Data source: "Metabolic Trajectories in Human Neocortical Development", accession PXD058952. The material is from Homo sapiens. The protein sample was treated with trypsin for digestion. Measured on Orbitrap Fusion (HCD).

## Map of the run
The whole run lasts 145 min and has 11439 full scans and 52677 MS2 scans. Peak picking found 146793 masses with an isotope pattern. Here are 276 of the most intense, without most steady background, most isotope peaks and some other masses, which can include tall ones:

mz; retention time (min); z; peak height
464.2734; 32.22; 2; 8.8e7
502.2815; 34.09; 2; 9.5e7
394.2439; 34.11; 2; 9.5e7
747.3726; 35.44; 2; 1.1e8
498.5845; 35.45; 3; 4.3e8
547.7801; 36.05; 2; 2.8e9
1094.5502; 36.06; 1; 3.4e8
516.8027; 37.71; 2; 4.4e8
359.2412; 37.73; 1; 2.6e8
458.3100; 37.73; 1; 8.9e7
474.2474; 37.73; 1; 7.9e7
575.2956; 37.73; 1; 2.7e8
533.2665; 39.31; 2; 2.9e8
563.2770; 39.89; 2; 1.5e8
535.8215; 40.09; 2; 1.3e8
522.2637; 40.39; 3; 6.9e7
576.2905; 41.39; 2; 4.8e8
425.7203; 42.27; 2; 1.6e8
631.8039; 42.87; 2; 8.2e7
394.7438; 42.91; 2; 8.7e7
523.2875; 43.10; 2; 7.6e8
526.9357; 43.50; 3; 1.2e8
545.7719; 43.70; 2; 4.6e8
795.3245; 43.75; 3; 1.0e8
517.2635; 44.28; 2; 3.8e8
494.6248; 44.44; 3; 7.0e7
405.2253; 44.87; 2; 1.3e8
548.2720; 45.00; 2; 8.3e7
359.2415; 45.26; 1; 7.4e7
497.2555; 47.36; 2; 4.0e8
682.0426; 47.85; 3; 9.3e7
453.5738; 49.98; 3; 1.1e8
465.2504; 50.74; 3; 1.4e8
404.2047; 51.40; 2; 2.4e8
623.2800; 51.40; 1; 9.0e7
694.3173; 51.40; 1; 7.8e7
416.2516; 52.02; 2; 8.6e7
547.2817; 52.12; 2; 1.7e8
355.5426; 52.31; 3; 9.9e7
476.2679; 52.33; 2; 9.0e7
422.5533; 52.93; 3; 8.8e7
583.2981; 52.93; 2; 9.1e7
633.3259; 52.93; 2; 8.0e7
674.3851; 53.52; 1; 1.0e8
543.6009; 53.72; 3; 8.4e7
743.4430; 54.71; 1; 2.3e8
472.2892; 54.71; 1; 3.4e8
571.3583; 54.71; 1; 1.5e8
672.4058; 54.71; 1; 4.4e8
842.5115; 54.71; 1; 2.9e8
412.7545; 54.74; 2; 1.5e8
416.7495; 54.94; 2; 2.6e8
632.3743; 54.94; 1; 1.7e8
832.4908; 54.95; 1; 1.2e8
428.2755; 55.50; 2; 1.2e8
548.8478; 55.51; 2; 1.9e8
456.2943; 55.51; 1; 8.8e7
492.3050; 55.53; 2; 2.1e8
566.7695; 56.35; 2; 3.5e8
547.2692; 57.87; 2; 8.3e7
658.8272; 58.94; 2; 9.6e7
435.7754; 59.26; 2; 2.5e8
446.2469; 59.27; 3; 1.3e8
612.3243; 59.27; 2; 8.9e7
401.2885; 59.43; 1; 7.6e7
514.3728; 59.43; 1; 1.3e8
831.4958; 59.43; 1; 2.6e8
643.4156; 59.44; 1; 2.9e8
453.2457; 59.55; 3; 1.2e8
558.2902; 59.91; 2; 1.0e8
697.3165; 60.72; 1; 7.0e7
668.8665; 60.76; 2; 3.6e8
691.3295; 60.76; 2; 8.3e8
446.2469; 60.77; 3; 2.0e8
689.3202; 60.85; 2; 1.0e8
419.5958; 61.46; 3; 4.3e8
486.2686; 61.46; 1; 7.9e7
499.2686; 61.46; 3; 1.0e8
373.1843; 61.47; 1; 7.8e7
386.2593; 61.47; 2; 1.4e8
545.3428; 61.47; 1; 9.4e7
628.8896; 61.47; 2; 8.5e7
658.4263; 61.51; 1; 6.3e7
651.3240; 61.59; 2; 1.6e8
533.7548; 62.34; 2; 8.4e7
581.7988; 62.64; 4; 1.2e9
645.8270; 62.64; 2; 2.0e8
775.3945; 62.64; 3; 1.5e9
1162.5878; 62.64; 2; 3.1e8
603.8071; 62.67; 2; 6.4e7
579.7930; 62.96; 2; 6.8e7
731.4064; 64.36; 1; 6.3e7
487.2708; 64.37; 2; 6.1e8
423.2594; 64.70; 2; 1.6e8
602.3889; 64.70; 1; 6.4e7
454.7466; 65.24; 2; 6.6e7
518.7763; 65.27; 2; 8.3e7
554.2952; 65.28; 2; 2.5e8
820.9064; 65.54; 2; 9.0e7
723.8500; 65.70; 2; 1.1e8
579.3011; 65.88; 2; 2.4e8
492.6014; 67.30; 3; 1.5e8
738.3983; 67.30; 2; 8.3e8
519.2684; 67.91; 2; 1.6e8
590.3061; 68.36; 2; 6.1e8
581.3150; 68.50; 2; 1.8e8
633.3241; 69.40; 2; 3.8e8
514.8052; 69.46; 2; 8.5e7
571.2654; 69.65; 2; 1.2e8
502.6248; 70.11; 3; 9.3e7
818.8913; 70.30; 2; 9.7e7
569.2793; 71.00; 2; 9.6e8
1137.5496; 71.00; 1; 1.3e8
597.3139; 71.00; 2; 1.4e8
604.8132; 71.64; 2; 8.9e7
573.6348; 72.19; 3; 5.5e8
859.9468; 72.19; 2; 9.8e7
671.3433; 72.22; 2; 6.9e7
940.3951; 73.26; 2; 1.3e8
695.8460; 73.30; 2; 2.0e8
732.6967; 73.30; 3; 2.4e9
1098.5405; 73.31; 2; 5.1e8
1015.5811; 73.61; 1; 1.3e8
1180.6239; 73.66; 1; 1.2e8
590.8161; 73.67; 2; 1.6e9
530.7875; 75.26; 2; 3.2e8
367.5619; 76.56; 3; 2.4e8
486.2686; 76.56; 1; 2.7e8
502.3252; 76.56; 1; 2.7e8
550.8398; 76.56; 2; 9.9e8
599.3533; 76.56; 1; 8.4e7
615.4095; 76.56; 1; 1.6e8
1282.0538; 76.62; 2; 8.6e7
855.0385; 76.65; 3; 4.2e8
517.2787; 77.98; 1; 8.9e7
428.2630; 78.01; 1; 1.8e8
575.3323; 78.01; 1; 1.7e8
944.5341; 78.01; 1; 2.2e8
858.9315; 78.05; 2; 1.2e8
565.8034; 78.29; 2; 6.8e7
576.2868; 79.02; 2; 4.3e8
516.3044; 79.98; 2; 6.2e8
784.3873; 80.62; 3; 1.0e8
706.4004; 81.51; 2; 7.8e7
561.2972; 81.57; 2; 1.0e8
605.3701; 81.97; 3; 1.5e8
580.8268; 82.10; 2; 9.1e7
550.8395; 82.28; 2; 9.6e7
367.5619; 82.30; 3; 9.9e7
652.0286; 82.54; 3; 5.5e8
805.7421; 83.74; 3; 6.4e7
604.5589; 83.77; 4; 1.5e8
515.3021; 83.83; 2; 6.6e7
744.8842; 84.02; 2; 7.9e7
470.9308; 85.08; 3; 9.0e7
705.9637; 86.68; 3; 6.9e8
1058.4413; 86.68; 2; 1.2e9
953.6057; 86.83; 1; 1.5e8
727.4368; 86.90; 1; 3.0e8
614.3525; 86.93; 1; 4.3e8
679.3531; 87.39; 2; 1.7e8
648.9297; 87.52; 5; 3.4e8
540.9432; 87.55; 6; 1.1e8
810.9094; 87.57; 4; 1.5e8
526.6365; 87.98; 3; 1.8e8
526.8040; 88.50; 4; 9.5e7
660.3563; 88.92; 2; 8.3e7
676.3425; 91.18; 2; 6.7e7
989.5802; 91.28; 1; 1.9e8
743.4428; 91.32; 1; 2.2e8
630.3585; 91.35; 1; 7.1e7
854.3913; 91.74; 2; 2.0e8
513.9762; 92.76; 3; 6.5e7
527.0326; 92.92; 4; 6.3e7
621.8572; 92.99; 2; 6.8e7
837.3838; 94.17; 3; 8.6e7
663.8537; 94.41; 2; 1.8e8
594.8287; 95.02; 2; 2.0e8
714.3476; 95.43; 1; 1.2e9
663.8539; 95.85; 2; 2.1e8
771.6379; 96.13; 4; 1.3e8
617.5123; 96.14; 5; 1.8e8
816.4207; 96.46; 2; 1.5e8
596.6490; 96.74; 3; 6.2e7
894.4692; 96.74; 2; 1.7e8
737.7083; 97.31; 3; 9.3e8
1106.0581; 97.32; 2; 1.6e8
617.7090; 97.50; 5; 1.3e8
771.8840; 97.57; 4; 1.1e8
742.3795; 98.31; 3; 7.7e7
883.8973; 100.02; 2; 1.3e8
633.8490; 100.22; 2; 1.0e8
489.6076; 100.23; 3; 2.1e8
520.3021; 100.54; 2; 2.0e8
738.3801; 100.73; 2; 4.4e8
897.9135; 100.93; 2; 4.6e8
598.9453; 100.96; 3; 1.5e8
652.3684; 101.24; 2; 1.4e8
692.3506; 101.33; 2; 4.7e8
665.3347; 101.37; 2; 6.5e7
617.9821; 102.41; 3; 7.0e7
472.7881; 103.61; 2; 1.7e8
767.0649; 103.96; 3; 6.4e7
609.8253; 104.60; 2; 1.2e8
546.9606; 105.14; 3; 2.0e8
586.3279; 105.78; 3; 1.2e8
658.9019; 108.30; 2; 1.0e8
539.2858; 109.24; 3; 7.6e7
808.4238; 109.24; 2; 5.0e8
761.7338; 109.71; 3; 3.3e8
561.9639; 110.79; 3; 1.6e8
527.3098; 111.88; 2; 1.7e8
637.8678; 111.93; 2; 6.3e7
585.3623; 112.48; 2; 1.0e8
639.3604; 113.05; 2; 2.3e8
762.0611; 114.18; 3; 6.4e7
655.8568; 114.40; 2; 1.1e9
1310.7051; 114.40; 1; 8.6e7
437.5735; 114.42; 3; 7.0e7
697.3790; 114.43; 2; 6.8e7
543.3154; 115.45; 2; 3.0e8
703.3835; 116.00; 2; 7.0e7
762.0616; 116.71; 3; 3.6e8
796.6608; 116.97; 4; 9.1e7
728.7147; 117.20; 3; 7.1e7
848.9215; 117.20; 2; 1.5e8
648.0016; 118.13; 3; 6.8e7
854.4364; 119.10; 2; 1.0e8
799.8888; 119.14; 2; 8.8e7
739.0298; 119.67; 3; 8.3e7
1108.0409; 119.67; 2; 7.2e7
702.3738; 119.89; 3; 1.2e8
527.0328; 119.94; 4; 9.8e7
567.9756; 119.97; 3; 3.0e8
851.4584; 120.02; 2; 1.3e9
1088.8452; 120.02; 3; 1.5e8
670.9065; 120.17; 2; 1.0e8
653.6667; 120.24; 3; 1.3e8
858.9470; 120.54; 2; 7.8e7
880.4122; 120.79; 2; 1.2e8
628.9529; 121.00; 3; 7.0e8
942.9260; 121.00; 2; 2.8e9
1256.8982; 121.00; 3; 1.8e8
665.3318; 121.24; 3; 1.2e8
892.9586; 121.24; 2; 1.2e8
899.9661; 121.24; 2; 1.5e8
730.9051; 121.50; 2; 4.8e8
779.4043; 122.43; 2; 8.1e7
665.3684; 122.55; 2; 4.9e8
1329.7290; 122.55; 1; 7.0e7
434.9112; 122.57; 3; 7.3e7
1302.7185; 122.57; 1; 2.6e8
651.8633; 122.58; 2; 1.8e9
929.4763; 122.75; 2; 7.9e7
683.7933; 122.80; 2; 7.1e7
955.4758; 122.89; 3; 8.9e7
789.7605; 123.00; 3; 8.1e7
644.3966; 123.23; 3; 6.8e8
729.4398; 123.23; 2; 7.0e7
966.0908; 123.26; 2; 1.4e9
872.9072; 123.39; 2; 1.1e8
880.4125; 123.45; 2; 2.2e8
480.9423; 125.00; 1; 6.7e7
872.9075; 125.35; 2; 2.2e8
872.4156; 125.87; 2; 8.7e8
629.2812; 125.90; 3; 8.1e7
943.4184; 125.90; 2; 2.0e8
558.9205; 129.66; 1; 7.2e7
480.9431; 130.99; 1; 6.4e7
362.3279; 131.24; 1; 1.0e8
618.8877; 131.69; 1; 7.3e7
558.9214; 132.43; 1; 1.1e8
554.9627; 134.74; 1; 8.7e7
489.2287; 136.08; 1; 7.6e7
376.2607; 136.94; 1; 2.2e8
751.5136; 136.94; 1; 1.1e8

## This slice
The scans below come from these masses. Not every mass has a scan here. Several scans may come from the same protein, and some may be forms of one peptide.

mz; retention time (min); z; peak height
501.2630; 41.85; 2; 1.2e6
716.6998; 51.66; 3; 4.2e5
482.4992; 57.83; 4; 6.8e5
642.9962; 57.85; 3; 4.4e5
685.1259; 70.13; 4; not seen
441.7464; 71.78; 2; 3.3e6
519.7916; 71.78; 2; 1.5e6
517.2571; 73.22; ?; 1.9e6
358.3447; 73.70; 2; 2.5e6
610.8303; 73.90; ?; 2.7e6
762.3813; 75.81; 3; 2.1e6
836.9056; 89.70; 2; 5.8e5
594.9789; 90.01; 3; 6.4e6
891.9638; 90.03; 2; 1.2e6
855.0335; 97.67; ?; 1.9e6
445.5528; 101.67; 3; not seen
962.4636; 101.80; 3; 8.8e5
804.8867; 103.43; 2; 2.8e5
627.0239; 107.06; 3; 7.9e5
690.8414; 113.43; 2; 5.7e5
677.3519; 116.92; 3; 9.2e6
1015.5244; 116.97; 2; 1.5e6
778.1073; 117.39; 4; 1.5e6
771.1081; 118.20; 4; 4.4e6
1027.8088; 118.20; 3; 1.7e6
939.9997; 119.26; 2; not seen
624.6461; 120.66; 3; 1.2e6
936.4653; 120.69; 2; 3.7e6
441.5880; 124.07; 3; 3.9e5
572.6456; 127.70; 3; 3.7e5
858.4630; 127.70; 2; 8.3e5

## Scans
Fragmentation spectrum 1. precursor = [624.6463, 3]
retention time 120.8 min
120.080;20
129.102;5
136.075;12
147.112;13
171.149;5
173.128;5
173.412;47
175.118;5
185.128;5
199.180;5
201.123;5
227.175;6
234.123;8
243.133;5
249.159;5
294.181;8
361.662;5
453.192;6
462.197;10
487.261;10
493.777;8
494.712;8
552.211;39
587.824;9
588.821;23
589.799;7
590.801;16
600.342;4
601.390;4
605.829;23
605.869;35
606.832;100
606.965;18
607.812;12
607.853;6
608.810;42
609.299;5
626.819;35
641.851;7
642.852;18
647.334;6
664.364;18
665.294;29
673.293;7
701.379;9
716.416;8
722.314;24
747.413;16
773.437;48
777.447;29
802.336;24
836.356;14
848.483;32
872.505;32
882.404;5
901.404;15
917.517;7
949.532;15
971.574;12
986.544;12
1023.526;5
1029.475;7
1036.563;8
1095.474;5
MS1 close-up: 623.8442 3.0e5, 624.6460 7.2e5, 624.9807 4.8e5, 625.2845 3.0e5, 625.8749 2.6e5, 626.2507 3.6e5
Ion assignments: 147.112 -> y1 | 294.181 -> y2 | 664.364 -> y5 | 777.447 -> y6 | 848.483 -> y7 | 949.532 -> y8 | 1036.563 -> y9 | 552.211 -> b5 | 665.294 -> b6 | 722.314 -> b7 | 836.356 -> b8 | 1095.474 -> b11 | 129.102 -> y1-H2O | 647.334 -> y5-NH3 | 120.080 -> F immonium
Possible identities:
1. M[+15.9949]SST[-18.0106]FIGNSTAIQELFK (confidence 0.45)
2. M[+15.9949]S[-18.0106]STFIGNSTAIQELFK (confidence 0.20)
3. M[+15.9949]SS[-18.0106]TFIGNSTAIQELFK (confidence 0.20)
Localization is not certain.
Source protein: Tubulin beta-3 chain (TUBB3, Q13509)

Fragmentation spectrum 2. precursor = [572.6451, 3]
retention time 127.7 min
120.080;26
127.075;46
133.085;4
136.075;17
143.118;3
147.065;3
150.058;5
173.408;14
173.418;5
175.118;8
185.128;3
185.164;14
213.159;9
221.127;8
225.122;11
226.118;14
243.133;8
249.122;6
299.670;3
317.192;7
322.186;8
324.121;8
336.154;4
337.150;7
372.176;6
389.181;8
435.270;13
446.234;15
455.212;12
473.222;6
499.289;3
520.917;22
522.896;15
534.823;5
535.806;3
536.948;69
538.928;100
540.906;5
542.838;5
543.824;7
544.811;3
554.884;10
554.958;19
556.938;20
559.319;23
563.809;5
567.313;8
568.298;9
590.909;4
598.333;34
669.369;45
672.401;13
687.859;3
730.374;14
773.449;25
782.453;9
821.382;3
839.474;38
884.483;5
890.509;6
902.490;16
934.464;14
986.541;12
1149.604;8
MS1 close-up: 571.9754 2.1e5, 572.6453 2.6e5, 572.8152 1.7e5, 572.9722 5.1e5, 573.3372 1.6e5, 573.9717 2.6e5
Ion assignments: 175.118 -> y1 | 322.186 -> y2 | 435.270 -> y3 | 598.333 -> y4 | 299.670 -> y4(2+) | 669.369 -> y5 | 782.453 -> y6 | 839.474 -> y7 | 986.541 -> y8 | 1149.604 -> y9 | 687.859 -> y11(2+) | 213.159 -> b2 | 567.313 -> b5 | 730.374 -> b6 | 934.464 -> b8 | 185.164 -> a2 | 389.181 -> internal-PQY | 120.080 -> F immonium | 136.075 -> Y immonium
Possible identities:
1. VIEPQYFGLAYLFR (confidence 0.99)
Source protein: Leucine-rich PPR motif-containing protein, mitochondrial (LRPPRC, P42704)

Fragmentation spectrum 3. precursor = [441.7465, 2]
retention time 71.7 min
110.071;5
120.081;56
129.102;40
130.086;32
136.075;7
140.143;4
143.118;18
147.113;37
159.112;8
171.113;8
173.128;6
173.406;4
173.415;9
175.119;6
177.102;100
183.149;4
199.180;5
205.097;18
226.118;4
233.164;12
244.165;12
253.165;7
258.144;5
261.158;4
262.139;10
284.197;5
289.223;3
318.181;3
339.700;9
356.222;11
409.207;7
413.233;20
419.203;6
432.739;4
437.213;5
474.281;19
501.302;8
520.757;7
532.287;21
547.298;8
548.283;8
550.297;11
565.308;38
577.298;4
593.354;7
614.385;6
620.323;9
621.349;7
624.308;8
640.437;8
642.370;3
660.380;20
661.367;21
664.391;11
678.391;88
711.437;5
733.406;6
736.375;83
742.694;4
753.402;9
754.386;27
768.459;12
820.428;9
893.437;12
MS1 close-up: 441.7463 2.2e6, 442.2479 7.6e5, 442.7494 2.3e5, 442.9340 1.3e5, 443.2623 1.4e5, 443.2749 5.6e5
Ion assignments: 147.113 -> y1 | 262.139 -> y2 | 409.207 -> y3 | 565.308 -> y4 | 678.391 -> y5 | 339.700 -> y5(2+) | 413.233 -> y6(2+) | 205.097 -> b2 | 318.181 -> b3 | 474.281 -> b4 | 621.349 -> b5 | 736.375 -> b6 | 129.102 -> y1-H2O | 130.086 -> y1-NH3 | 547.298 -> y4-H2O | 548.283 -> y4-NH3 | 660.380 -> y5-H2O | 661.367 -> y5-NH3 | 177.102 -> a2 | 593.354 -> a5 | 432.739 -> parent-H2O(2+) | 233.164 -> internal-FI-CO | 261.158 -> internal-FI | 419.203 -> internal-RFD | 532.287 -> internal-IRFD | 120.081 -> F immonium
Possible identities:
1. GFIRFDK (confidence 0.99)
Source protein: ELAV-like protein 4 (ELAVL4, P26378) (or a close relative)

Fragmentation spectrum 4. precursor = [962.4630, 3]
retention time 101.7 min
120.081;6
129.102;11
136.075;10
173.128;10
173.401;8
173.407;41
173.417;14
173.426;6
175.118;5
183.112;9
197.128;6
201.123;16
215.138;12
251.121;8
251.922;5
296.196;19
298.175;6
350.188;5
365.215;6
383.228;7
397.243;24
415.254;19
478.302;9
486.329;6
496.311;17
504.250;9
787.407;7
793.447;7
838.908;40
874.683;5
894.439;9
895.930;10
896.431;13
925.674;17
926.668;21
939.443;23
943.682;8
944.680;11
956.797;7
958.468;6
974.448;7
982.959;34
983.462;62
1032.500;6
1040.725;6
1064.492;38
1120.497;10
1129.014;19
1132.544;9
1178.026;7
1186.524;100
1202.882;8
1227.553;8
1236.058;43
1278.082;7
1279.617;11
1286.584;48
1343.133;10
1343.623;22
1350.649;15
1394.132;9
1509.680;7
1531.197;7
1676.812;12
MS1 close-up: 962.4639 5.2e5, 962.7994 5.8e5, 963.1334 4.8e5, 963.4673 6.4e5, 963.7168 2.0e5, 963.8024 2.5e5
Ion assignments: 175.118 -> y1 | 504.250 -> y4 | 894.439 -> y7 | 1132.544 -> y9 | 1279.617 -> y10 | 1350.649 -> y11 | 1676.812 -> y14 | 838.908 -> y14(2+) | 895.930 -> y15(2+) | 939.443 -> y16(2+) | 982.959 -> y17(2+) | 1064.492 -> y18(2+) | 1129.014 -> y19(2+) | 1186.524 -> y20(2+) | 1236.058 -> y21(2+) | 1286.584 -> y22(2+) | 1343.133 -> y23(2+) | 201.123 -> b2 | 415.254 -> b4 | 974.448 -> y17-NH3(2+) | 1120.497 -> y19-NH3(2+) | 1227.553 -> y21-NH3(2+) | 183.112 -> b2-H2O | 296.196 -> b3-H2O | 397.243 -> b4-H2O | 496.311 -> b5-H2O | 173.128 -> a2 | 197.128 -> internal-TI-H2O | 215.138 -> internal-TI | 120.081 -> F immonium | 136.075 -> Y immonium | 896.431 -> y15(2+) M+1 | 983.462 -> y17(2+) M+1
Possible identities:
1. VTITVDEYSSNPTQAFTHYNINQSR (confidence 0.99)
Source protein: Metallophosphoesterase MPPED2 (MPPED2, Q15777)

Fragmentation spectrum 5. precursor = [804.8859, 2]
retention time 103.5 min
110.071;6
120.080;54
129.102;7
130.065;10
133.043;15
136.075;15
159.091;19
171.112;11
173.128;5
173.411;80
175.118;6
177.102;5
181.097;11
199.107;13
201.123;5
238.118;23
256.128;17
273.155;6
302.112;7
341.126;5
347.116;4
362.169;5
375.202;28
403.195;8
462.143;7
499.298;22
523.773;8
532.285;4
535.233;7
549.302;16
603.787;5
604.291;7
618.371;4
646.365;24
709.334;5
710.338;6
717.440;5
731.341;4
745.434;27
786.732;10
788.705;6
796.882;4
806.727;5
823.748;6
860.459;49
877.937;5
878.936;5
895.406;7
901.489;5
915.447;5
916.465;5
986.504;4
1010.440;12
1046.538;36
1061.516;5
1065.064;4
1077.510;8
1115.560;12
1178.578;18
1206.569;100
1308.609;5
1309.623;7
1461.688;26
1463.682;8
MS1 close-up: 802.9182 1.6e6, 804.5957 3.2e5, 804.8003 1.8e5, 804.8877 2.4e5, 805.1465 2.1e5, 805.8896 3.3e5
Ion assignments: no assignments
Possible identities: not identified

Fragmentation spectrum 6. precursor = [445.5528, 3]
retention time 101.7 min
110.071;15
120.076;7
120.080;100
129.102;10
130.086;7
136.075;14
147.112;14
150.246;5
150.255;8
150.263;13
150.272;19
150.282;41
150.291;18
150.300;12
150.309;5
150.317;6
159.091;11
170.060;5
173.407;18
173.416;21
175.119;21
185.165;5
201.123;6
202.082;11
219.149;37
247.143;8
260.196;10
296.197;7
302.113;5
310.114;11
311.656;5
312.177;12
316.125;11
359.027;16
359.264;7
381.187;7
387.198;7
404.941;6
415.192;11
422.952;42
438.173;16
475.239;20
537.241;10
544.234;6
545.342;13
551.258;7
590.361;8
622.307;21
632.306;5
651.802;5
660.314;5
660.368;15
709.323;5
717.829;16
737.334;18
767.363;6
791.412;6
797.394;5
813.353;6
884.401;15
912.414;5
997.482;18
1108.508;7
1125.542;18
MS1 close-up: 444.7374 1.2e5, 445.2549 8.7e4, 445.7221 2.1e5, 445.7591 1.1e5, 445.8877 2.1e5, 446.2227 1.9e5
Ion assignments: 147.112 -> y1 | 260.196 -> y2 | 359.264 -> y3 | 545.342 -> y4 | 660.368 -> y5 | 791.412 -> y6 | 202.082 -> b2 | 316.125 -> b3 | 415.192 -> b4 | 544.234 -> b5 | 129.102 -> y1-H2O | 130.086 -> y1-NH3 | 387.198 -> a4 | 159.091 -> W immonium
Possible identities:
1. SNNVEMDWVLK (confidence 0.99)
Source protein: Heterogeneous nuclear ribonucleoprotein H (HNRNPH1, P31943)

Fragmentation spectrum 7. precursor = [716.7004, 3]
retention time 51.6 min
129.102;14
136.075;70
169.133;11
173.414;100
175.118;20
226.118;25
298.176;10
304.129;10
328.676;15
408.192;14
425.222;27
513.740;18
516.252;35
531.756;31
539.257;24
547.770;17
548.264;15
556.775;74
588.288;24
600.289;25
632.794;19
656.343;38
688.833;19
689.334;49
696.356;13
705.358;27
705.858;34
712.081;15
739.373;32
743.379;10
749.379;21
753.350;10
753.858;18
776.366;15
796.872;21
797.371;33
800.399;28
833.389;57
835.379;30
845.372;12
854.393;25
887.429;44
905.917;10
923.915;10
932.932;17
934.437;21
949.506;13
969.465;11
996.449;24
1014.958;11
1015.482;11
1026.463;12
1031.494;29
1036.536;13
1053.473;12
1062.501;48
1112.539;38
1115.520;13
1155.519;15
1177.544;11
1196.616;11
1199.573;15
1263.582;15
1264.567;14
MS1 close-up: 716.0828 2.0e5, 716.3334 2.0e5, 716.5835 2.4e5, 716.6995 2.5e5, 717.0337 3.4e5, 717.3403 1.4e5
Ion assignments: 175.118 -> y1 | 656.343 -> y5 | 328.676 -> y5(2+) | 743.379 -> y6 | 800.399 -> y7 | 887.429 -> y8 | 1015.482 -> y9 | 1112.539 -> y10 | 556.775 -> y10(2+) | 1199.573 -> y11 | 600.289 -> y11(2+) | 705.358 -> y13(2+) | 298.176 -> b3 | 739.373 -> b7 | 949.506 -> b9 | 1036.536 -> b10 | 547.770 -> y10-H2O(2+) | 548.264 -> y10-NH3(2+) | 696.356 -> y13-H2O(2+) | 539.257 -> internal-PQGQQ | 705.858 -> y13(2+) M+1
Possible identities:
1. LSPQGQQPLSPQSGSPQQQR (confidence 0.99)
Source protein: Synapsin-3 (SYN3, O14994)

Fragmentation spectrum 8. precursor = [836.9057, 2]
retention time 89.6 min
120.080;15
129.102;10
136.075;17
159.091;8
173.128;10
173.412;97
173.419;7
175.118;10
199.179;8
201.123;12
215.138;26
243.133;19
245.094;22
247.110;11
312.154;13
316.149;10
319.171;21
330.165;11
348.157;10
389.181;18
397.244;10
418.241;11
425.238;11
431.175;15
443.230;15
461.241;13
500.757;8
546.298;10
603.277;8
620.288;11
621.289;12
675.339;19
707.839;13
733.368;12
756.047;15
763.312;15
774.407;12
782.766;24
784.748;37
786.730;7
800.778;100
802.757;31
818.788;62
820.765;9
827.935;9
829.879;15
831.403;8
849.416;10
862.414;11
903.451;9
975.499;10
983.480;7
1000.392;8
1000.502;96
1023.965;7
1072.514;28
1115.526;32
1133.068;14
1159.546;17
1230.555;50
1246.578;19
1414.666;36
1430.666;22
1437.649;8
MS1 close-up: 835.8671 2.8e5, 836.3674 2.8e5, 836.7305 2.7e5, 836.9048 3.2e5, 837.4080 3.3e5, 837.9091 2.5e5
Ion assignments: 175.118 -> y1 | 319.171 -> y3 | 418.241 -> y4 | 546.298 -> y5 | 675.339 -> y6 | 774.407 -> y7 | 903.451 -> y8 | 1000.502 -> y9 | 500.757 -> y9(2+) | 1115.526 -> y10 | 1230.555 -> y11 | 1430.666 -> y13 | 243.133 -> b2 | 330.165 -> b3 | 983.480 -> y9-NH3 | 312.154 -> b3-H2O | 425.238 -> b4-H2O | 215.138 -> a2 | 316.149 -> internal-SLD | 431.175 -> internal-SLDD
Possible identities:
1. ELSLDDPEVEQVSGR (confidence 0.99)
Source protein: Alanyl-tRNA editing protein Aarsd1 (AARSD1, Q9BTE6)

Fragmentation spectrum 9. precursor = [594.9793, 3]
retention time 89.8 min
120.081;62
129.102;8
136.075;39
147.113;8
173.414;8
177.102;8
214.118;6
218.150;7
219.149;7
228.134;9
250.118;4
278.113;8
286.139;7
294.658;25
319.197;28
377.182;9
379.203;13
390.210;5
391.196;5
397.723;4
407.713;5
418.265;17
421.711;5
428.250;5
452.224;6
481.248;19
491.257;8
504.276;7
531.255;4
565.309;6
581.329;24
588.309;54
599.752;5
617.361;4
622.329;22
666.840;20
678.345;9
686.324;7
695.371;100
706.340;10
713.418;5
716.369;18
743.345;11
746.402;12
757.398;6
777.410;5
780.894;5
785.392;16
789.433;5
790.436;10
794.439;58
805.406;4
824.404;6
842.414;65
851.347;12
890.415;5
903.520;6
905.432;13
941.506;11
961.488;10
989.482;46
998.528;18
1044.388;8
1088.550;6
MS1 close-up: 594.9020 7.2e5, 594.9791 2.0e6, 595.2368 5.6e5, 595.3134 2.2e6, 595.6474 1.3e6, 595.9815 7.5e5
Ion assignments: 147.113 -> y1 | 218.150 -> y2 | 319.197 -> y3 | 418.265 -> y4 | 581.329 -> y5 | 695.371 -> y6 | 794.439 -> y7 | 397.723 -> y7(2+) | 941.506 -> y8 | 998.528 -> y9 | 228.134 -> b3 | 452.224 -> b5 | 565.309 -> b6 | 622.329 -> b7 | 785.392 -> b8 | 842.414 -> b9 | 421.711 -> b9(2+) | 989.482 -> b10 | 1088.550 -> b11 | 129.102 -> y1-H2O | 678.345 -> y6-NH3 | 777.410 -> y7-NH3 | 491.257 -> y9-NH3(2+) | 824.404 -> b9-H2O | 757.398 -> a8 | 961.488 -> a10 | 214.118 -> internal-VN | 250.118 -> internal-NY-CO | 278.113 -> internal-NY | 377.182 -> internal-VNY | 120.081 -> F immonium | 136.075 -> Y immonium
Possible identities:
1. VAGHSLGYGFVNYVTAK (confidence 0.99)
Source protein: ELAV-like protein 1 (ELAVL1, Q15717)
Probable second peptide in the scan: IDTIEIITDR (2+), giving 391.196 -> y3 | 504.276 -> y4 | 617.361 -> y5 | 746.402 -> y6

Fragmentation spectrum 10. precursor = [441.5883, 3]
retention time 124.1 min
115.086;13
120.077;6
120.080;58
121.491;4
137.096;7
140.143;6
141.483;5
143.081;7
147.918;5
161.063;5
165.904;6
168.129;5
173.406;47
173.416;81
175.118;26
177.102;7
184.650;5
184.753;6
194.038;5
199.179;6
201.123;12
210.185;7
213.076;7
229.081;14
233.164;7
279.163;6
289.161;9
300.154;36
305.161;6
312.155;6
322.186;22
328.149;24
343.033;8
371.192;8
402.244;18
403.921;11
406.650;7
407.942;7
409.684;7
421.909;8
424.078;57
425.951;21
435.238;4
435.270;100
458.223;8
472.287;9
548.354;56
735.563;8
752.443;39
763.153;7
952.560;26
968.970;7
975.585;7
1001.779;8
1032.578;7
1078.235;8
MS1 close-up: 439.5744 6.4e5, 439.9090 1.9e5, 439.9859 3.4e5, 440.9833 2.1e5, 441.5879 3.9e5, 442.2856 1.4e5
Ion assignments: 175.118 -> y1 | 322.186 -> y2 | 435.270 -> y3 | 548.354 -> y4 | 752.443 -> y6 | 952.560 -> y8 | 143.081 -> b2 | 371.192 -> b4 | 458.223 -> b5 | 305.161 -> y2-NH3 | 115.086 -> a2 | 201.123 -> internal-SL | 300.154 -> internal-AVE | 120.080 -> F immonium
Possible identities:
1. AAVESLGFILFR (confidence 0.99)
Source protein: 26S proteasome non-ATPase regulatory subunit 1 (PSMD1, Q99460)

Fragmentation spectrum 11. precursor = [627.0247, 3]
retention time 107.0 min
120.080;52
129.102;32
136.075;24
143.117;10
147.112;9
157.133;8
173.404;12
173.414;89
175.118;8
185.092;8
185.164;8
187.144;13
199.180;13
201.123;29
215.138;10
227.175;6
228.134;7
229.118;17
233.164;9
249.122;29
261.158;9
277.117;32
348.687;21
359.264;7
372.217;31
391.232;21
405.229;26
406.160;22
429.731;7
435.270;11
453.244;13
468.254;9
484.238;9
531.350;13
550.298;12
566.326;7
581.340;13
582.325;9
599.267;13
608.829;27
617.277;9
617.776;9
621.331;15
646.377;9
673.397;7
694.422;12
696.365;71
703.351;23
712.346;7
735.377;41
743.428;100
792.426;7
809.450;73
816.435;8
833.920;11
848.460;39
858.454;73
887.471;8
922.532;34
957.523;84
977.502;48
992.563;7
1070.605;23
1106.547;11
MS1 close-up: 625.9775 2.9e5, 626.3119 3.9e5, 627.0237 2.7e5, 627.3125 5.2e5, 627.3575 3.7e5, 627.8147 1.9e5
Ion assignments: 147.112 -> y1 | 359.264 -> y3 | 531.350 -> y5 | 646.377 -> y6 | 743.428 -> y7 | 372.217 -> y7(2+) | 858.454 -> y8 | 429.731 -> y8(2+) | 957.523 -> y9 | 1070.605 -> y10 | 229.118 -> b2 | 582.325 -> b5 | 696.365 -> b6 | 348.687 -> b6(2+) | 809.450 -> b7 | 405.229 -> b7(2+) | 922.532 -> b8 | 129.102 -> y1-H2O | 792.426 -> b7-NH3 | 608.829 -> b11-NH3(2+) | 201.123 -> a2 | 199.180 -> internal-LL-CO | 227.175 -> internal-LL | 228.134 -> internal-NL | 453.244 -> internal-PQNL | 468.254 -> internal-KPQN | 484.238 -> internal-PDTAV | 566.326 -> internal-PQNLL
Possible identities:
1. DIKPQNLLVDPDTAVLK (confidence 0.99)
Source protein: Glycogen synthase kinase-3 alpha (GSK3A, P49840)
Probable second peptide in the scan: FEELNADLFR (2+), giving 175.118 -> y1 | 277.117 -> b2 | 406.160 -> b3 | 435.270 -> y3 | 550.298 -> y4 | 621.331 -> y5 | 735.377 -> y6 | 848.460 -> y7 | 977.502 -> y8 | 1106.547 -> y9

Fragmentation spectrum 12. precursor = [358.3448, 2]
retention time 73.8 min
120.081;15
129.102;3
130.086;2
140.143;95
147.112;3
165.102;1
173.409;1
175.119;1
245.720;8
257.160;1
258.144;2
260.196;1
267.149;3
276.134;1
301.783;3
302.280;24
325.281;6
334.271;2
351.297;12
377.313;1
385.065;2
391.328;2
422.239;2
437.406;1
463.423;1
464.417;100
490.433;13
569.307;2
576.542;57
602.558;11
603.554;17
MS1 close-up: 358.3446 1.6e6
Ion assignments: no assignments
Possible identities: unassigned

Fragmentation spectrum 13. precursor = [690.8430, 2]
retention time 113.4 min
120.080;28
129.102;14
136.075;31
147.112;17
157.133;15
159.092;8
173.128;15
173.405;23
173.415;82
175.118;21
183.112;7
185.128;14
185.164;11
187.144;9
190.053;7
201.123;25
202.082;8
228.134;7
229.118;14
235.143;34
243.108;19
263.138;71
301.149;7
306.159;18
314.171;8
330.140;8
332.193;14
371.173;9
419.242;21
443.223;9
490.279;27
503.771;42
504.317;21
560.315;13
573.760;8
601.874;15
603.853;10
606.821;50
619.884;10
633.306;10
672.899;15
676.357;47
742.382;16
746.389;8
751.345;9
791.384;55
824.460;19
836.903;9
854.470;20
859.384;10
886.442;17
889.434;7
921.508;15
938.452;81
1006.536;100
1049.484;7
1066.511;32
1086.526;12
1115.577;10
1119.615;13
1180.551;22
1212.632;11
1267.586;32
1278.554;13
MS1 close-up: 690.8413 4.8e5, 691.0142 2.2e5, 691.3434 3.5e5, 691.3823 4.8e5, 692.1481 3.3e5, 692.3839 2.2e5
Ion assignments: 175.118 -> y1 | 306.159 -> y2 | 419.242 -> y3 | 490.279 -> y4 | 676.357 -> y5 | 791.384 -> y6 | 938.452 -> y7 | 1066.511 -> y8 | 1180.551 -> y9 | 1267.586 -> y10 | 201.123 -> b2 | 443.223 -> b4 | 1049.484 -> y8-NH3 | 183.112 -> b2-H2O | 173.128 -> a2 | 330.140 -> internal-SNQ | 120.080 -> F immonium | 159.092 -> W immonium
Possible identities:
1. ISNQFDWALMR (confidence 0.99)
Source protein: Leucine-rich PPR motif-containing protein, mitochondrial (LRPPRC, P42704)

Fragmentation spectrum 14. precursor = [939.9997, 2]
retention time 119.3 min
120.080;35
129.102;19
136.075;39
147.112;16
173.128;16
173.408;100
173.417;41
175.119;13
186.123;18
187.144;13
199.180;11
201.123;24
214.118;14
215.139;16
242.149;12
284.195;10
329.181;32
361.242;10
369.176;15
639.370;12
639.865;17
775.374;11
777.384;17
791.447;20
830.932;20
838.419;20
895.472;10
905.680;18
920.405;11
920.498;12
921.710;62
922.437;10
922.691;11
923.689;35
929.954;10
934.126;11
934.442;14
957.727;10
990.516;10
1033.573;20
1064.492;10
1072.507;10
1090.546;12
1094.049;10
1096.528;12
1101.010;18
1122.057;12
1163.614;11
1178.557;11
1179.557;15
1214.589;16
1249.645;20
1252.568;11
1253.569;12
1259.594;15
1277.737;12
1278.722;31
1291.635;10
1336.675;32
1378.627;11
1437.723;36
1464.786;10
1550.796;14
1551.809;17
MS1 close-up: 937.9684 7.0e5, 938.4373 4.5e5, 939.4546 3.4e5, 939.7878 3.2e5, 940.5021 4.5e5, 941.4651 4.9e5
Ion assignments: 147.112 -> y1 | 361.242 -> y3 | 791.447 -> y7 | 920.498 -> y8 | 1033.573 -> y9 | 1249.645 -> y11 | 1336.675 -> y12 | 1437.723 -> y13 | 1550.796 -> y14 | 201.123 -> b2 | 329.181 -> b3 | 129.102 -> y1-H2O | 830.932 -> y15-H2O(2+) | 1259.594 -> b12-NH3 | 173.128 -> a2 | 1551.809 -> y14 M+1
Possible identities:
1. TVQLTSSELESTLETLK (confidence 0.99)
Source protein: Leucine-rich PPR motif-containing protein, mitochondrial (LRPPRC, P42704)

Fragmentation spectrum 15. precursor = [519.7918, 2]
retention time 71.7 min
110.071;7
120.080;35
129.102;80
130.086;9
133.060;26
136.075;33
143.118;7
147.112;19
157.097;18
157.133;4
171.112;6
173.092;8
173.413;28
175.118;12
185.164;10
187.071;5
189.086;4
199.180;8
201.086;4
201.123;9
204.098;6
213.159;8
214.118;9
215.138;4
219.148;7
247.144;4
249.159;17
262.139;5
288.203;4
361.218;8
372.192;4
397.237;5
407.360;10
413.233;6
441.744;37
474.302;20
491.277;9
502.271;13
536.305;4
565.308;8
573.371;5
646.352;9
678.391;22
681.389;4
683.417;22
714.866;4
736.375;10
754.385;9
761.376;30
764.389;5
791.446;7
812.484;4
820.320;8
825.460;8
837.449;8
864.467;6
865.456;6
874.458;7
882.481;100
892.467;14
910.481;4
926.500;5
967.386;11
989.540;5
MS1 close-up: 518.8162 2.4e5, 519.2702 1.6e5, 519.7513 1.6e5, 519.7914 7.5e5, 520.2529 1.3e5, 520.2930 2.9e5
Against scan 3, this peptide measures about 156.09 Da heavier. The two peak together, so the shorter may have broken off the longer in the ion source. Shared peaks include that scan's y1, y2, y4, y5 and y6(2+). Shifted by that mass: scan 3's b6 to 892.467 (b8 here).
Ion assignments: 147.112 -> y1 | 262.139 -> y2 | 565.308 -> y4 | 678.391 -> y5 | 825.460 -> y6 | 413.233 -> y6(2+) | 882.481 -> y7 | 441.744 -> y7(2+) | 491.277 -> y8(2+) | 157.097 -> b2 | 214.118 -> b3 | 892.467 -> b8 | 130.086 -> y1-NH3 | 864.467 -> y7-H2O | 865.456 -> y7-NH3 | 874.458 -> b8-H2O | 129.102 -> a2 | 120.080 -> F immonium
Possible identities:
1. GVGFIRFDK (confidence 0.99)
Source protein: ELAV-like protein 4 (ELAVL4, P26378) (or a close relative)
Probable second peptide in the scan: ESQSHPGDFVLSVR (3+), giving 175.118 -> y1 | 361.218 -> y3 | 474.302 -> y4 | 573.371 -> y5 | 989.540 -> y9

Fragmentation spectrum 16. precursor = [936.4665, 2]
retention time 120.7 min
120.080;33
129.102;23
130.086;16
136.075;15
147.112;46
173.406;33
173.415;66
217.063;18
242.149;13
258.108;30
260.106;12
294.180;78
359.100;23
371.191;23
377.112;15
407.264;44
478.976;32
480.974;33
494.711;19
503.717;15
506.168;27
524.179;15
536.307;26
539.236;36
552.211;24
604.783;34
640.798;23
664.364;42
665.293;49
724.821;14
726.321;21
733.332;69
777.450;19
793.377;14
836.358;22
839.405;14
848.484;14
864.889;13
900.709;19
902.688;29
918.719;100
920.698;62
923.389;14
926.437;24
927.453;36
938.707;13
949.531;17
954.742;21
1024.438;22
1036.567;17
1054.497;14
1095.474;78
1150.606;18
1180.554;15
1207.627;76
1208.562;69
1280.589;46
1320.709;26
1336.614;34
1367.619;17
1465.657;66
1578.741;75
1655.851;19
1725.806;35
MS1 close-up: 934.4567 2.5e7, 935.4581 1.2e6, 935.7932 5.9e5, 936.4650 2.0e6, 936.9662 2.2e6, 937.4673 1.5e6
Ion assignments: 147.112 -> y1 | 294.180 -> y2 | 407.264 -> y3 | 536.307 -> y4 | 664.364 -> y5 | 777.450 -> y6 | 848.484 -> y7 | 949.531 -> y8 | 1036.567 -> y9 | 1150.606 -> y10 | 1207.627 -> y11 | 1320.709 -> y12 | 1655.851 -> y15 | 217.063 -> b2 | 552.211 -> b5 | 665.293 -> b6 | 836.358 -> b8 | 923.389 -> b9 | 1024.438 -> b10 | 1095.474 -> b11 | 1208.562 -> b12 | 1336.614 -> b13 | 1465.657 -> b14 | 1578.741 -> b15 | 1725.806 -> b16 | 129.102 -> y1-H2O | 130.086 -> y1-NH3 | 927.453 -> parent-H2O(2+) | 242.149 -> internal-IQ | 258.108 -> internal-QE | 371.191 -> internal-IQE | 120.080 -> F immonium
Possible identities:
1. M[+15.9949]S[-18.0106]STFIGNSTAIQELFK (confidence 0.65)
2. M[+15.9949]SST[-18.0106]FIGNSTAIQELFK (confidence 0.15)
3. M[+15.9949]SS[-18.0106]TFIGNSTAIQELFK (confidence 0.05)
Localization is not certain.
Source protein: Tubulin beta-3 chain (TUBB3, Q13509)

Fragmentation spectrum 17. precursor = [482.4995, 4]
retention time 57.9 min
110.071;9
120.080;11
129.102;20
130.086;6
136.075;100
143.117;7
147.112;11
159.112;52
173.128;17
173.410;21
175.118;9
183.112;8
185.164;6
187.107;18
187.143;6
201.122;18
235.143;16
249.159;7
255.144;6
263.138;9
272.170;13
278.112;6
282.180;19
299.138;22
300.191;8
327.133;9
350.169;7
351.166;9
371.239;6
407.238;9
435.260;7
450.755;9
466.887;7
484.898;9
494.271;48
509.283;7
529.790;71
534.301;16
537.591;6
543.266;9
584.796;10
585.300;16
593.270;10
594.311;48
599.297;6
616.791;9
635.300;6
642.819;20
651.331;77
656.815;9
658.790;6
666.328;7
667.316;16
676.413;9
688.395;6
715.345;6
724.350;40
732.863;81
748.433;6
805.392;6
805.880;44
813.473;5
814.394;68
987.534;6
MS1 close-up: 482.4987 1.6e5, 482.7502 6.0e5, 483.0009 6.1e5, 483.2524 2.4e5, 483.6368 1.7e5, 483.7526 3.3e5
Ion assignments: 175.118 -> y1 | 272.170 -> y2 | 371.239 -> y3 | 534.301 -> y4 | 676.413 -> y5 | 813.473 -> y6 | 407.238 -> y6(2+) | 450.755 -> y7(2+) | 987.534 -> y8 | 494.271 -> y8(2+) | 529.790 -> y9(2+) | 594.311 -> y10(2+) | 651.331 -> y11(2+) | 732.863 -> y12(2+) | 814.394 -> y13(2+) | 543.266 -> y13(3+) | 201.122 -> b2 | 300.191 -> b3 | 255.144 -> y2-NH3 | 585.300 -> y10-H2O(2+) | 642.819 -> y11-NH3(2+) | 724.350 -> y12-NH3(2+) | 805.392 -> y13-H2O(2+) | 805.880 -> y13-NH3(2+) | 183.112 -> b2-H2O | 282.180 -> b3-H2O | 173.128 -> a2 | 159.112 -> internal-SV-CO | 187.107 -> internal-SV | 235.143 -> internal-VY-CO | 263.138 -> internal-VY | 278.112 -> internal-YN | 299.138 -> internal-YY-CO | 327.133 -> internal-YY | 350.169 -> internal-SVY | 110.071 -> H immonium | 136.075 -> Y immonium
Possible identities:
1. ISVYYNEASSHK[+14.0157]YVPR (confidence 0.90)
Source protein: Tubulin beta-3 chain (TUBB3, Q13509)

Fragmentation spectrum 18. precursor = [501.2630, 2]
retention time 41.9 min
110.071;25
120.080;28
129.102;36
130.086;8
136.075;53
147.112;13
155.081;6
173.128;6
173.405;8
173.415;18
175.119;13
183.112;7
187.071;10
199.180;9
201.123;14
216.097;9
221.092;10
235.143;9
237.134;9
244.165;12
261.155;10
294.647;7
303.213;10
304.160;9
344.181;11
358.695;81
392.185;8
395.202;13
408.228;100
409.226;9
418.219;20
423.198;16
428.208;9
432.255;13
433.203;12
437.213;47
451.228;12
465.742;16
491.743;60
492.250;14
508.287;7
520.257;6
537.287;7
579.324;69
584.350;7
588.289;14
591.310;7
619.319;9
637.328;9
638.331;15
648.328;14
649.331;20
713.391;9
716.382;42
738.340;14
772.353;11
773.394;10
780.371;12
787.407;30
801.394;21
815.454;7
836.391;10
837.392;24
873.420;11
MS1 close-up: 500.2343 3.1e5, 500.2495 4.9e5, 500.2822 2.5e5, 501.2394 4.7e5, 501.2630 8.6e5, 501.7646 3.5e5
Ion assignments: 147.112 -> y1 | 303.213 -> y2 | 432.255 -> y3 | 579.324 -> y4 | 716.382 -> y5 | 358.695 -> y5(2+) | 815.454 -> y6 | 408.228 -> y6(2+) | 465.742 -> y7(2+) | 187.071 -> b2 | 423.198 -> b4 | 428.208 -> b7(2+) | 129.102 -> y1-H2O | 130.086 -> y1-NH3 | 837.392 -> b7-H2O | 395.202 -> a4 | 492.250 -> parent-H2O(2+) | 237.134 -> internal-VH | 110.071 -> H immonium | 120.080 -> F immonium
Possible identities:
1. ADVHFERK (confidence 0.99)
Source protein: THO complex subunit 4 (ALYREF, Q86V81)

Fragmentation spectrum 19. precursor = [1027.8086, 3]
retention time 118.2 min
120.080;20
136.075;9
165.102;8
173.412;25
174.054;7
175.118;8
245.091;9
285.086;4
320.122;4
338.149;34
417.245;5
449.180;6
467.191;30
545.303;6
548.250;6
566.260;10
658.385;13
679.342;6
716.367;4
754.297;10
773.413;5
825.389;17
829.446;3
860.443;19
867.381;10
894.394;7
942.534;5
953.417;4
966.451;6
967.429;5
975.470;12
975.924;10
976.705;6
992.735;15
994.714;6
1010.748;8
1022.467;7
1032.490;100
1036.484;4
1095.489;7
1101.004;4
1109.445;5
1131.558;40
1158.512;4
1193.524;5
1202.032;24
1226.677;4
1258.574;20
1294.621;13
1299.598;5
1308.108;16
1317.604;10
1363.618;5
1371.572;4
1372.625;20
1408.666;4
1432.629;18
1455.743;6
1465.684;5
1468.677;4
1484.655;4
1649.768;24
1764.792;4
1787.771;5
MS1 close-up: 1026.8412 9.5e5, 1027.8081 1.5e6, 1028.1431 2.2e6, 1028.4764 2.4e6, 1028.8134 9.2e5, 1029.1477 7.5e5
Ion assignments: 175.118 -> y1 | 417.245 -> y3 | 545.303 -> y4 | 658.385 -> y5 | 773.413 -> y6 | 860.443 -> y7 | 975.470 -> y8 | 1032.490 -> y9 | 1131.558 -> y10 | 1294.621 -> y11 | 1408.666 -> y12 | 1465.684 -> y13 | 1649.768 -> y15 | 825.389 -> y15(2+) | 1764.792 -> y16 | 1036.484 -> y19(2+) | 1101.004 -> y20(2+) | 1158.512 -> y21(2+) | 1202.032 -> y22(2+) | 1258.574 -> y23(2+) | 1308.108 -> y24(2+) | 1372.625 -> y25(2+) | 338.149 -> b2 | 467.191 -> b3 | 566.260 -> b4 | 679.342 -> b5 | 1317.604 -> b11 | 1432.629 -> b12 | 1787.771 -> b16 | 894.394 -> b16(2+) | 975.924 -> b17(2+) | 1193.524 -> y22-NH3(2+) | 1363.618 -> y25-H2O(2+) | 449.180 -> b3-H2O | 548.250 -> b4-H2O | 1299.598 -> b11-H2O | 320.122 -> internal-W[+3.9949]E | 120.080 -> F immonium | 136.075 -> Y immonium
Possible identities:
1. FW[+3.9949]EVISDEHGIDPSGNYVGDSDLQLER (confidence 0.90)
Source protein: Tubulin beta-3 chain (TUBB3, Q13509)

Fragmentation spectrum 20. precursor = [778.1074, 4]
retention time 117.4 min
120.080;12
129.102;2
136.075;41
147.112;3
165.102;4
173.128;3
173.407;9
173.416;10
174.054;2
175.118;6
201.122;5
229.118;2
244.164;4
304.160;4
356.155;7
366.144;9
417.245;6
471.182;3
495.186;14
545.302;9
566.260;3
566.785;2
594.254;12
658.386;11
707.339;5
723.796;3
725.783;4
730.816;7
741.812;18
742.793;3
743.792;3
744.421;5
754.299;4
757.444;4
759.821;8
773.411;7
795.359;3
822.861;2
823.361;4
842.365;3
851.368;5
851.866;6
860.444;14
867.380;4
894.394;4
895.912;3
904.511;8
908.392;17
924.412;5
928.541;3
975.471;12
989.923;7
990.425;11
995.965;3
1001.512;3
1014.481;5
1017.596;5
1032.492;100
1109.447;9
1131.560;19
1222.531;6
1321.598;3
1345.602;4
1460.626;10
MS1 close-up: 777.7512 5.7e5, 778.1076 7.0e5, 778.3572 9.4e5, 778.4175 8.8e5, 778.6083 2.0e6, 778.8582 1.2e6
Relative to scan 19, the neutral mass is about 28.00 Da heavier. The peaks in common include that scan's y3, y4, y5, y6, y7, y8, y9 and y10. Shifted by that mass: scan 19's b2 to 366.144, b3 to 495.186, b4 to 594.254, b5 to 707.339, b11 to 1345.602.
Ion assignments: 175.118 -> y1 | 304.160 -> y2 | 417.245 -> y3 | 545.302 -> y4 | 658.386 -> y5 | 773.411 -> y6 | 860.444 -> y7 | 975.471 -> y8 | 1032.492 -> y9 | 1131.560 -> y10 | 366.144 -> b2 | 495.186 -> b3 | 594.254 -> b4 | 707.339 -> b5 | 1345.602 -> b11 | 1460.626 -> b12 | 730.816 -> b12(2+) | 822.861 -> b14(2+) | 851.368 -> b15(2+) | 908.392 -> b16(2+) | 989.923 -> b17(2+) | 1014.481 -> y9-H2O | 842.365 -> b15-H2O(2+) | 566.260 -> a4 | 173.128 -> internal-IS-CO | 201.122 -> internal-IS | 229.118 -> internal-EV | 356.155 -> internal-PSGN | 120.080 -> F immonium | 136.075 -> Y immonium | 823.361 -> b14(2+) M+1 | 851.866 -> b15(2+) M+1 | 990.425 -> b17(2+) M+1
Possible identities:
1. FW[+31.9898]EVISDEHGIDPSGNYVGDSDLQLER (confidence 0.90)
Source protein: Tubulin beta-3 chain (TUBB3, Q13509)

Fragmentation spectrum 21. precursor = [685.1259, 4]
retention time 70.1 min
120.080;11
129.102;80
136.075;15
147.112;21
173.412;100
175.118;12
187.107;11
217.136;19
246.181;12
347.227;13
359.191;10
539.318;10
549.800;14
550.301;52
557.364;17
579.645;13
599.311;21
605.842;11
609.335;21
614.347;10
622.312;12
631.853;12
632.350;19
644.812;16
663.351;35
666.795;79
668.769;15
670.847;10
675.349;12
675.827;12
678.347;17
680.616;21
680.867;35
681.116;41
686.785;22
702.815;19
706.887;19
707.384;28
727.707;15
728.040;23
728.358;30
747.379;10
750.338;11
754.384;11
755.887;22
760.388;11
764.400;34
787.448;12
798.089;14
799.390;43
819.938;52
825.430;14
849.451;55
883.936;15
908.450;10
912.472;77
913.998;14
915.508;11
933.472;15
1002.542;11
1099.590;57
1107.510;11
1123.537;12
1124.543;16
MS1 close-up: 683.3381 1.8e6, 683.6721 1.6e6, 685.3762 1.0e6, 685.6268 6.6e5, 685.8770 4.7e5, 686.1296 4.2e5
Ion assignments: 147.112 -> y1 | 246.181 -> y2 | 347.227 -> y3 | 557.364 -> y5 | 787.448 -> y7 | 915.508 -> y9 | 1002.542 -> y10 | 1099.590 -> y11 | 550.301 -> y11(2+) | 614.347 -> y12(2+) | 706.887 -> y14(2+) | 764.400 -> y15(2+) | 849.451 -> y17(2+) | 609.335 -> y18(3+) | 599.311 -> b5 | 728.358 -> b6 | 799.390 -> b7 | 912.472 -> b8 | 605.842 -> b11(2+) | 663.351 -> b12(2+) | 755.887 -> b14(2+) | 819.938 -> b15(2+) | 727.707 -> b21(3+) | 129.102 -> y1-H2O | 747.379 -> b14-NH3(2+) | 680.616 -> parent-H2O(4+) | 680.867 -> parent-NH3(4+) | 681.116 -> parent-NH3(4+) M+1 | 707.384 -> y14(2+) M+1 | 728.040 -> b21(3+) M+1
Possible identities:
1. RIEAEEAIKGLN[+0.9840]GQKPSGATEPITVK (confidence 0.99)
Source protein: ELAV-like protein 4 (ELAVL4, P26378)

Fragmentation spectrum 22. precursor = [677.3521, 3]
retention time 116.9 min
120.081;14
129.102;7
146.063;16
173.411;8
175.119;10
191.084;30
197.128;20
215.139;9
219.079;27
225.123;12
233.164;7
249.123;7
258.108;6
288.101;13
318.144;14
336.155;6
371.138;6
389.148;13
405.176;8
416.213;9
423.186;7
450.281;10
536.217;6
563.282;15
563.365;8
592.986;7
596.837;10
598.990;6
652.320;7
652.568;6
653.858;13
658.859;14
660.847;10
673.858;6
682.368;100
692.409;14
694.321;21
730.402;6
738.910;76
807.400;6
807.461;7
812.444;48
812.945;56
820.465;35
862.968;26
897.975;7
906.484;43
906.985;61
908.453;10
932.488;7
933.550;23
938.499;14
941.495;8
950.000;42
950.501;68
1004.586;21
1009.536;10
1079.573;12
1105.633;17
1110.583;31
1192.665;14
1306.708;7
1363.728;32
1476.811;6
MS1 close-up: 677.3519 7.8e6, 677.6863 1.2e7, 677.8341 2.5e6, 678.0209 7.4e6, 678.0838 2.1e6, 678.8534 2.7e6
Ion assignments: 175.119 -> y1 | 450.281 -> y3 | 563.365 -> y4 | 692.409 -> y5 | 820.465 -> y6 | 933.550 -> y7 | 1004.586 -> y8 | 1105.633 -> y9 | 1192.665 -> y10 | 596.837 -> y10(2+) | 1306.708 -> y11 | 653.858 -> y11(2+) | 1363.728 -> y12 | 682.368 -> y12(2+) | 1476.811 -> y13 | 738.910 -> y13(2+) | 812.444 -> y14(2+) | 862.968 -> y15(2+) | 906.484 -> y16(2+) | 950.000 -> y17(2+) | 219.079 -> b2 | 673.858 -> y12-NH3(2+) | 730.402 -> y13-NH3(2+) | 897.975 -> y16-NH3(2+) | 941.495 -> y17-NH3(2+) | 288.101 -> b3-H2O | 389.148 -> b4-H2O | 536.217 -> b5-H2O | 191.084 -> a2 | 249.123 -> internal-TF | 258.108 -> internal-QE | 318.144 -> internal-STF-H2O | 336.155 -> internal-STF | 423.186 -> internal-SSTF | 120.081 -> F immonium | 812.945 -> y14(2+) M+1 | 906.985 -> y16(2+) M+1 | 950.501 -> y17(2+) M+1
Possible identities:
1. MSSTFIGNSTAIQELFKR (confidence 0.98)
Source protein: Tubulin beta-3 chain (TUBB3, Q13509)

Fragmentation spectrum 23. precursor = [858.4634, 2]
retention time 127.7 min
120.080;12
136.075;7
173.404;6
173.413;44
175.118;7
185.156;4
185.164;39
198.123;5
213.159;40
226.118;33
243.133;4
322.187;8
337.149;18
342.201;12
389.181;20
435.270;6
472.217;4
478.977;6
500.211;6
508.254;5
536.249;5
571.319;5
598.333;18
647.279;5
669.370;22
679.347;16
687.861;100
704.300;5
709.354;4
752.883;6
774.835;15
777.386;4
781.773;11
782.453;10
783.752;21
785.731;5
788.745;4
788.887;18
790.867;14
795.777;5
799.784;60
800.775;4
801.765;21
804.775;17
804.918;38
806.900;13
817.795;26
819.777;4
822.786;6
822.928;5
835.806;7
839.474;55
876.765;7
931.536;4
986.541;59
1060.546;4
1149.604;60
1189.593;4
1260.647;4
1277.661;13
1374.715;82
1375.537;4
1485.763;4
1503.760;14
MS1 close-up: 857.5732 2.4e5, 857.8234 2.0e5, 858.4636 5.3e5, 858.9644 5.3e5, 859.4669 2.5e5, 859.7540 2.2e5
Same neutral mass as scan 2, at another charge and at about the same time. Shared peaks include that scan's y3, y4, y5, y6, y7, y8, y9 and y11(2+).
Ion assignments: 175.118 -> y1 | 322.187 -> y2 | 435.270 -> y3 | 598.333 -> y4 | 669.370 -> y5 | 782.453 -> y6 | 839.474 -> y7 | 986.541 -> y8 | 1149.604 -> y9 | 1277.661 -> y10 | 1374.715 -> y11 | 687.861 -> y11(2+) | 1503.760 -> y12 | 213.159 -> b2 | 342.201 -> b3 | 1260.647 -> y10-NH3 | 679.347 -> y11-NH3(2+) | 185.164 -> a2 | 198.123 -> internal-PQ-CO | 226.118 -> internal-PQ | 243.133 -> internal-IE | 389.181 -> internal-PQY | 536.249 -> internal-PQYF | 120.080 -> F immonium | 136.075 -> Y immonium
Possible identities:
1. VIEPQYFGLAYLFR (confidence 0.99)
Source protein: Leucine-rich PPR motif-containing protein, mitochondrial (LRPPRC, P42704)

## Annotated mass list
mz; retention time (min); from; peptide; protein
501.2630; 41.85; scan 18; ADVHFERK; ALYREF
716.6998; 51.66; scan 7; LSPQGQQPLSPQSGSPQQQR; SYN3
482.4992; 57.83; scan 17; ISVYYNEASSHK[+14.0157]YVPR; TUBB3
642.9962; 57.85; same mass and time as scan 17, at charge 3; ISVYYNEASSHK[+14.0157]YVPR; TUBB3
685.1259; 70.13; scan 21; RIEAEEAIKGLN[+0.9840]GQKPSGATEPITVK; ELAVL4
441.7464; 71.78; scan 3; GFIRFDK; ELAVL4 (or a close relative)
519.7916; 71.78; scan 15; GVGFIRFDK; ELAVL4 (or a close relative)
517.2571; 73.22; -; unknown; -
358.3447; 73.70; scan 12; unknown; -
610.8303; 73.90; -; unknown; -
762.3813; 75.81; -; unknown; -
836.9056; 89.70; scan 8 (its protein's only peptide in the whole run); ELSLDDPEVEQVSGR; AARSD1 (rests on one peptide)
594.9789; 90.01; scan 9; VAGHSLGYGFVNYVTAK; ELAVL1
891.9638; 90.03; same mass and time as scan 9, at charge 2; VAGHSLGYGFVNYVTAK; ELAVL1
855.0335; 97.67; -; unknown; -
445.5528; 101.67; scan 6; SNNVEMDWVLK; HNRNPH1
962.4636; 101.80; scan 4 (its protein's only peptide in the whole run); VTITVDEYSSNPTQAFTHYNINQSR; MPPED2 (rests on one peptide)
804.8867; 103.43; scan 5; unknown; -
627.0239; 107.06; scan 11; DIKPQNLLVDPDTAVLK; GSK3A
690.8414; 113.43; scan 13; ISNQFDWALMR; LRPPRC
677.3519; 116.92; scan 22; MSSTFIGNSTAIQELFKR; TUBB3
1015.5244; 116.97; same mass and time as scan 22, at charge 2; MSSTFIGNSTAIQELFKR; TUBB3
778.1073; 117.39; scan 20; FW[+31.9898]EVISDEHGIDPSGNYVGDSDLQLER; TUBB3
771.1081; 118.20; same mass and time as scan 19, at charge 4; FW[+3.9949]EVISDEHGIDPSGNYVGDSDLQLER; TUBB3
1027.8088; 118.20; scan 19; FW[+3.9949]EVISDEHGIDPSGNYVGDSDLQLER; TUBB3
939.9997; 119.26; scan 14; TVQLTSSELESTLETLK; LRPPRC
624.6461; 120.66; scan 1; M[+15.9949]SST[-18.0106]FIGNSTAIQELFK (site uncertain); TUBB3
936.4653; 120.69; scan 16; M[+15.9949]S[-18.0106]STFIGNSTAIQELFK (site uncertain); TUBB3
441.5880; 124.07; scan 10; AAVESLGFILFR; PSMD1
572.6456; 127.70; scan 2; VIEPQYFGLAYLFR; LRPPRC
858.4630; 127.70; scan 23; VIEPQYFGLAYLFR; LRPPRC

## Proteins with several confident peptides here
- Scans 1, 16, 17, 19, 20 and 22: 4 peptides of Tubulin beta-3 chain (TUBB3, Q13509). These scans cover residues 20-62 and 363-380 of its 450 residues.
- Scans 2, 13, 14 and 23: 3 peptides of Leucine-rich PPR motif-containing protein, mitochondrial (LRPPRC, P42704). These scans cover residues 79-89, 656-672 and 1210-1223 of its 1394 residues.
- Scans 3, 15 and 21: 3 peptides of ELAV-like protein 4 (ELAVL4, P26378). These scans cover residues 179-213 of its 385 residues. 2 of the peptides could also come from a close relative.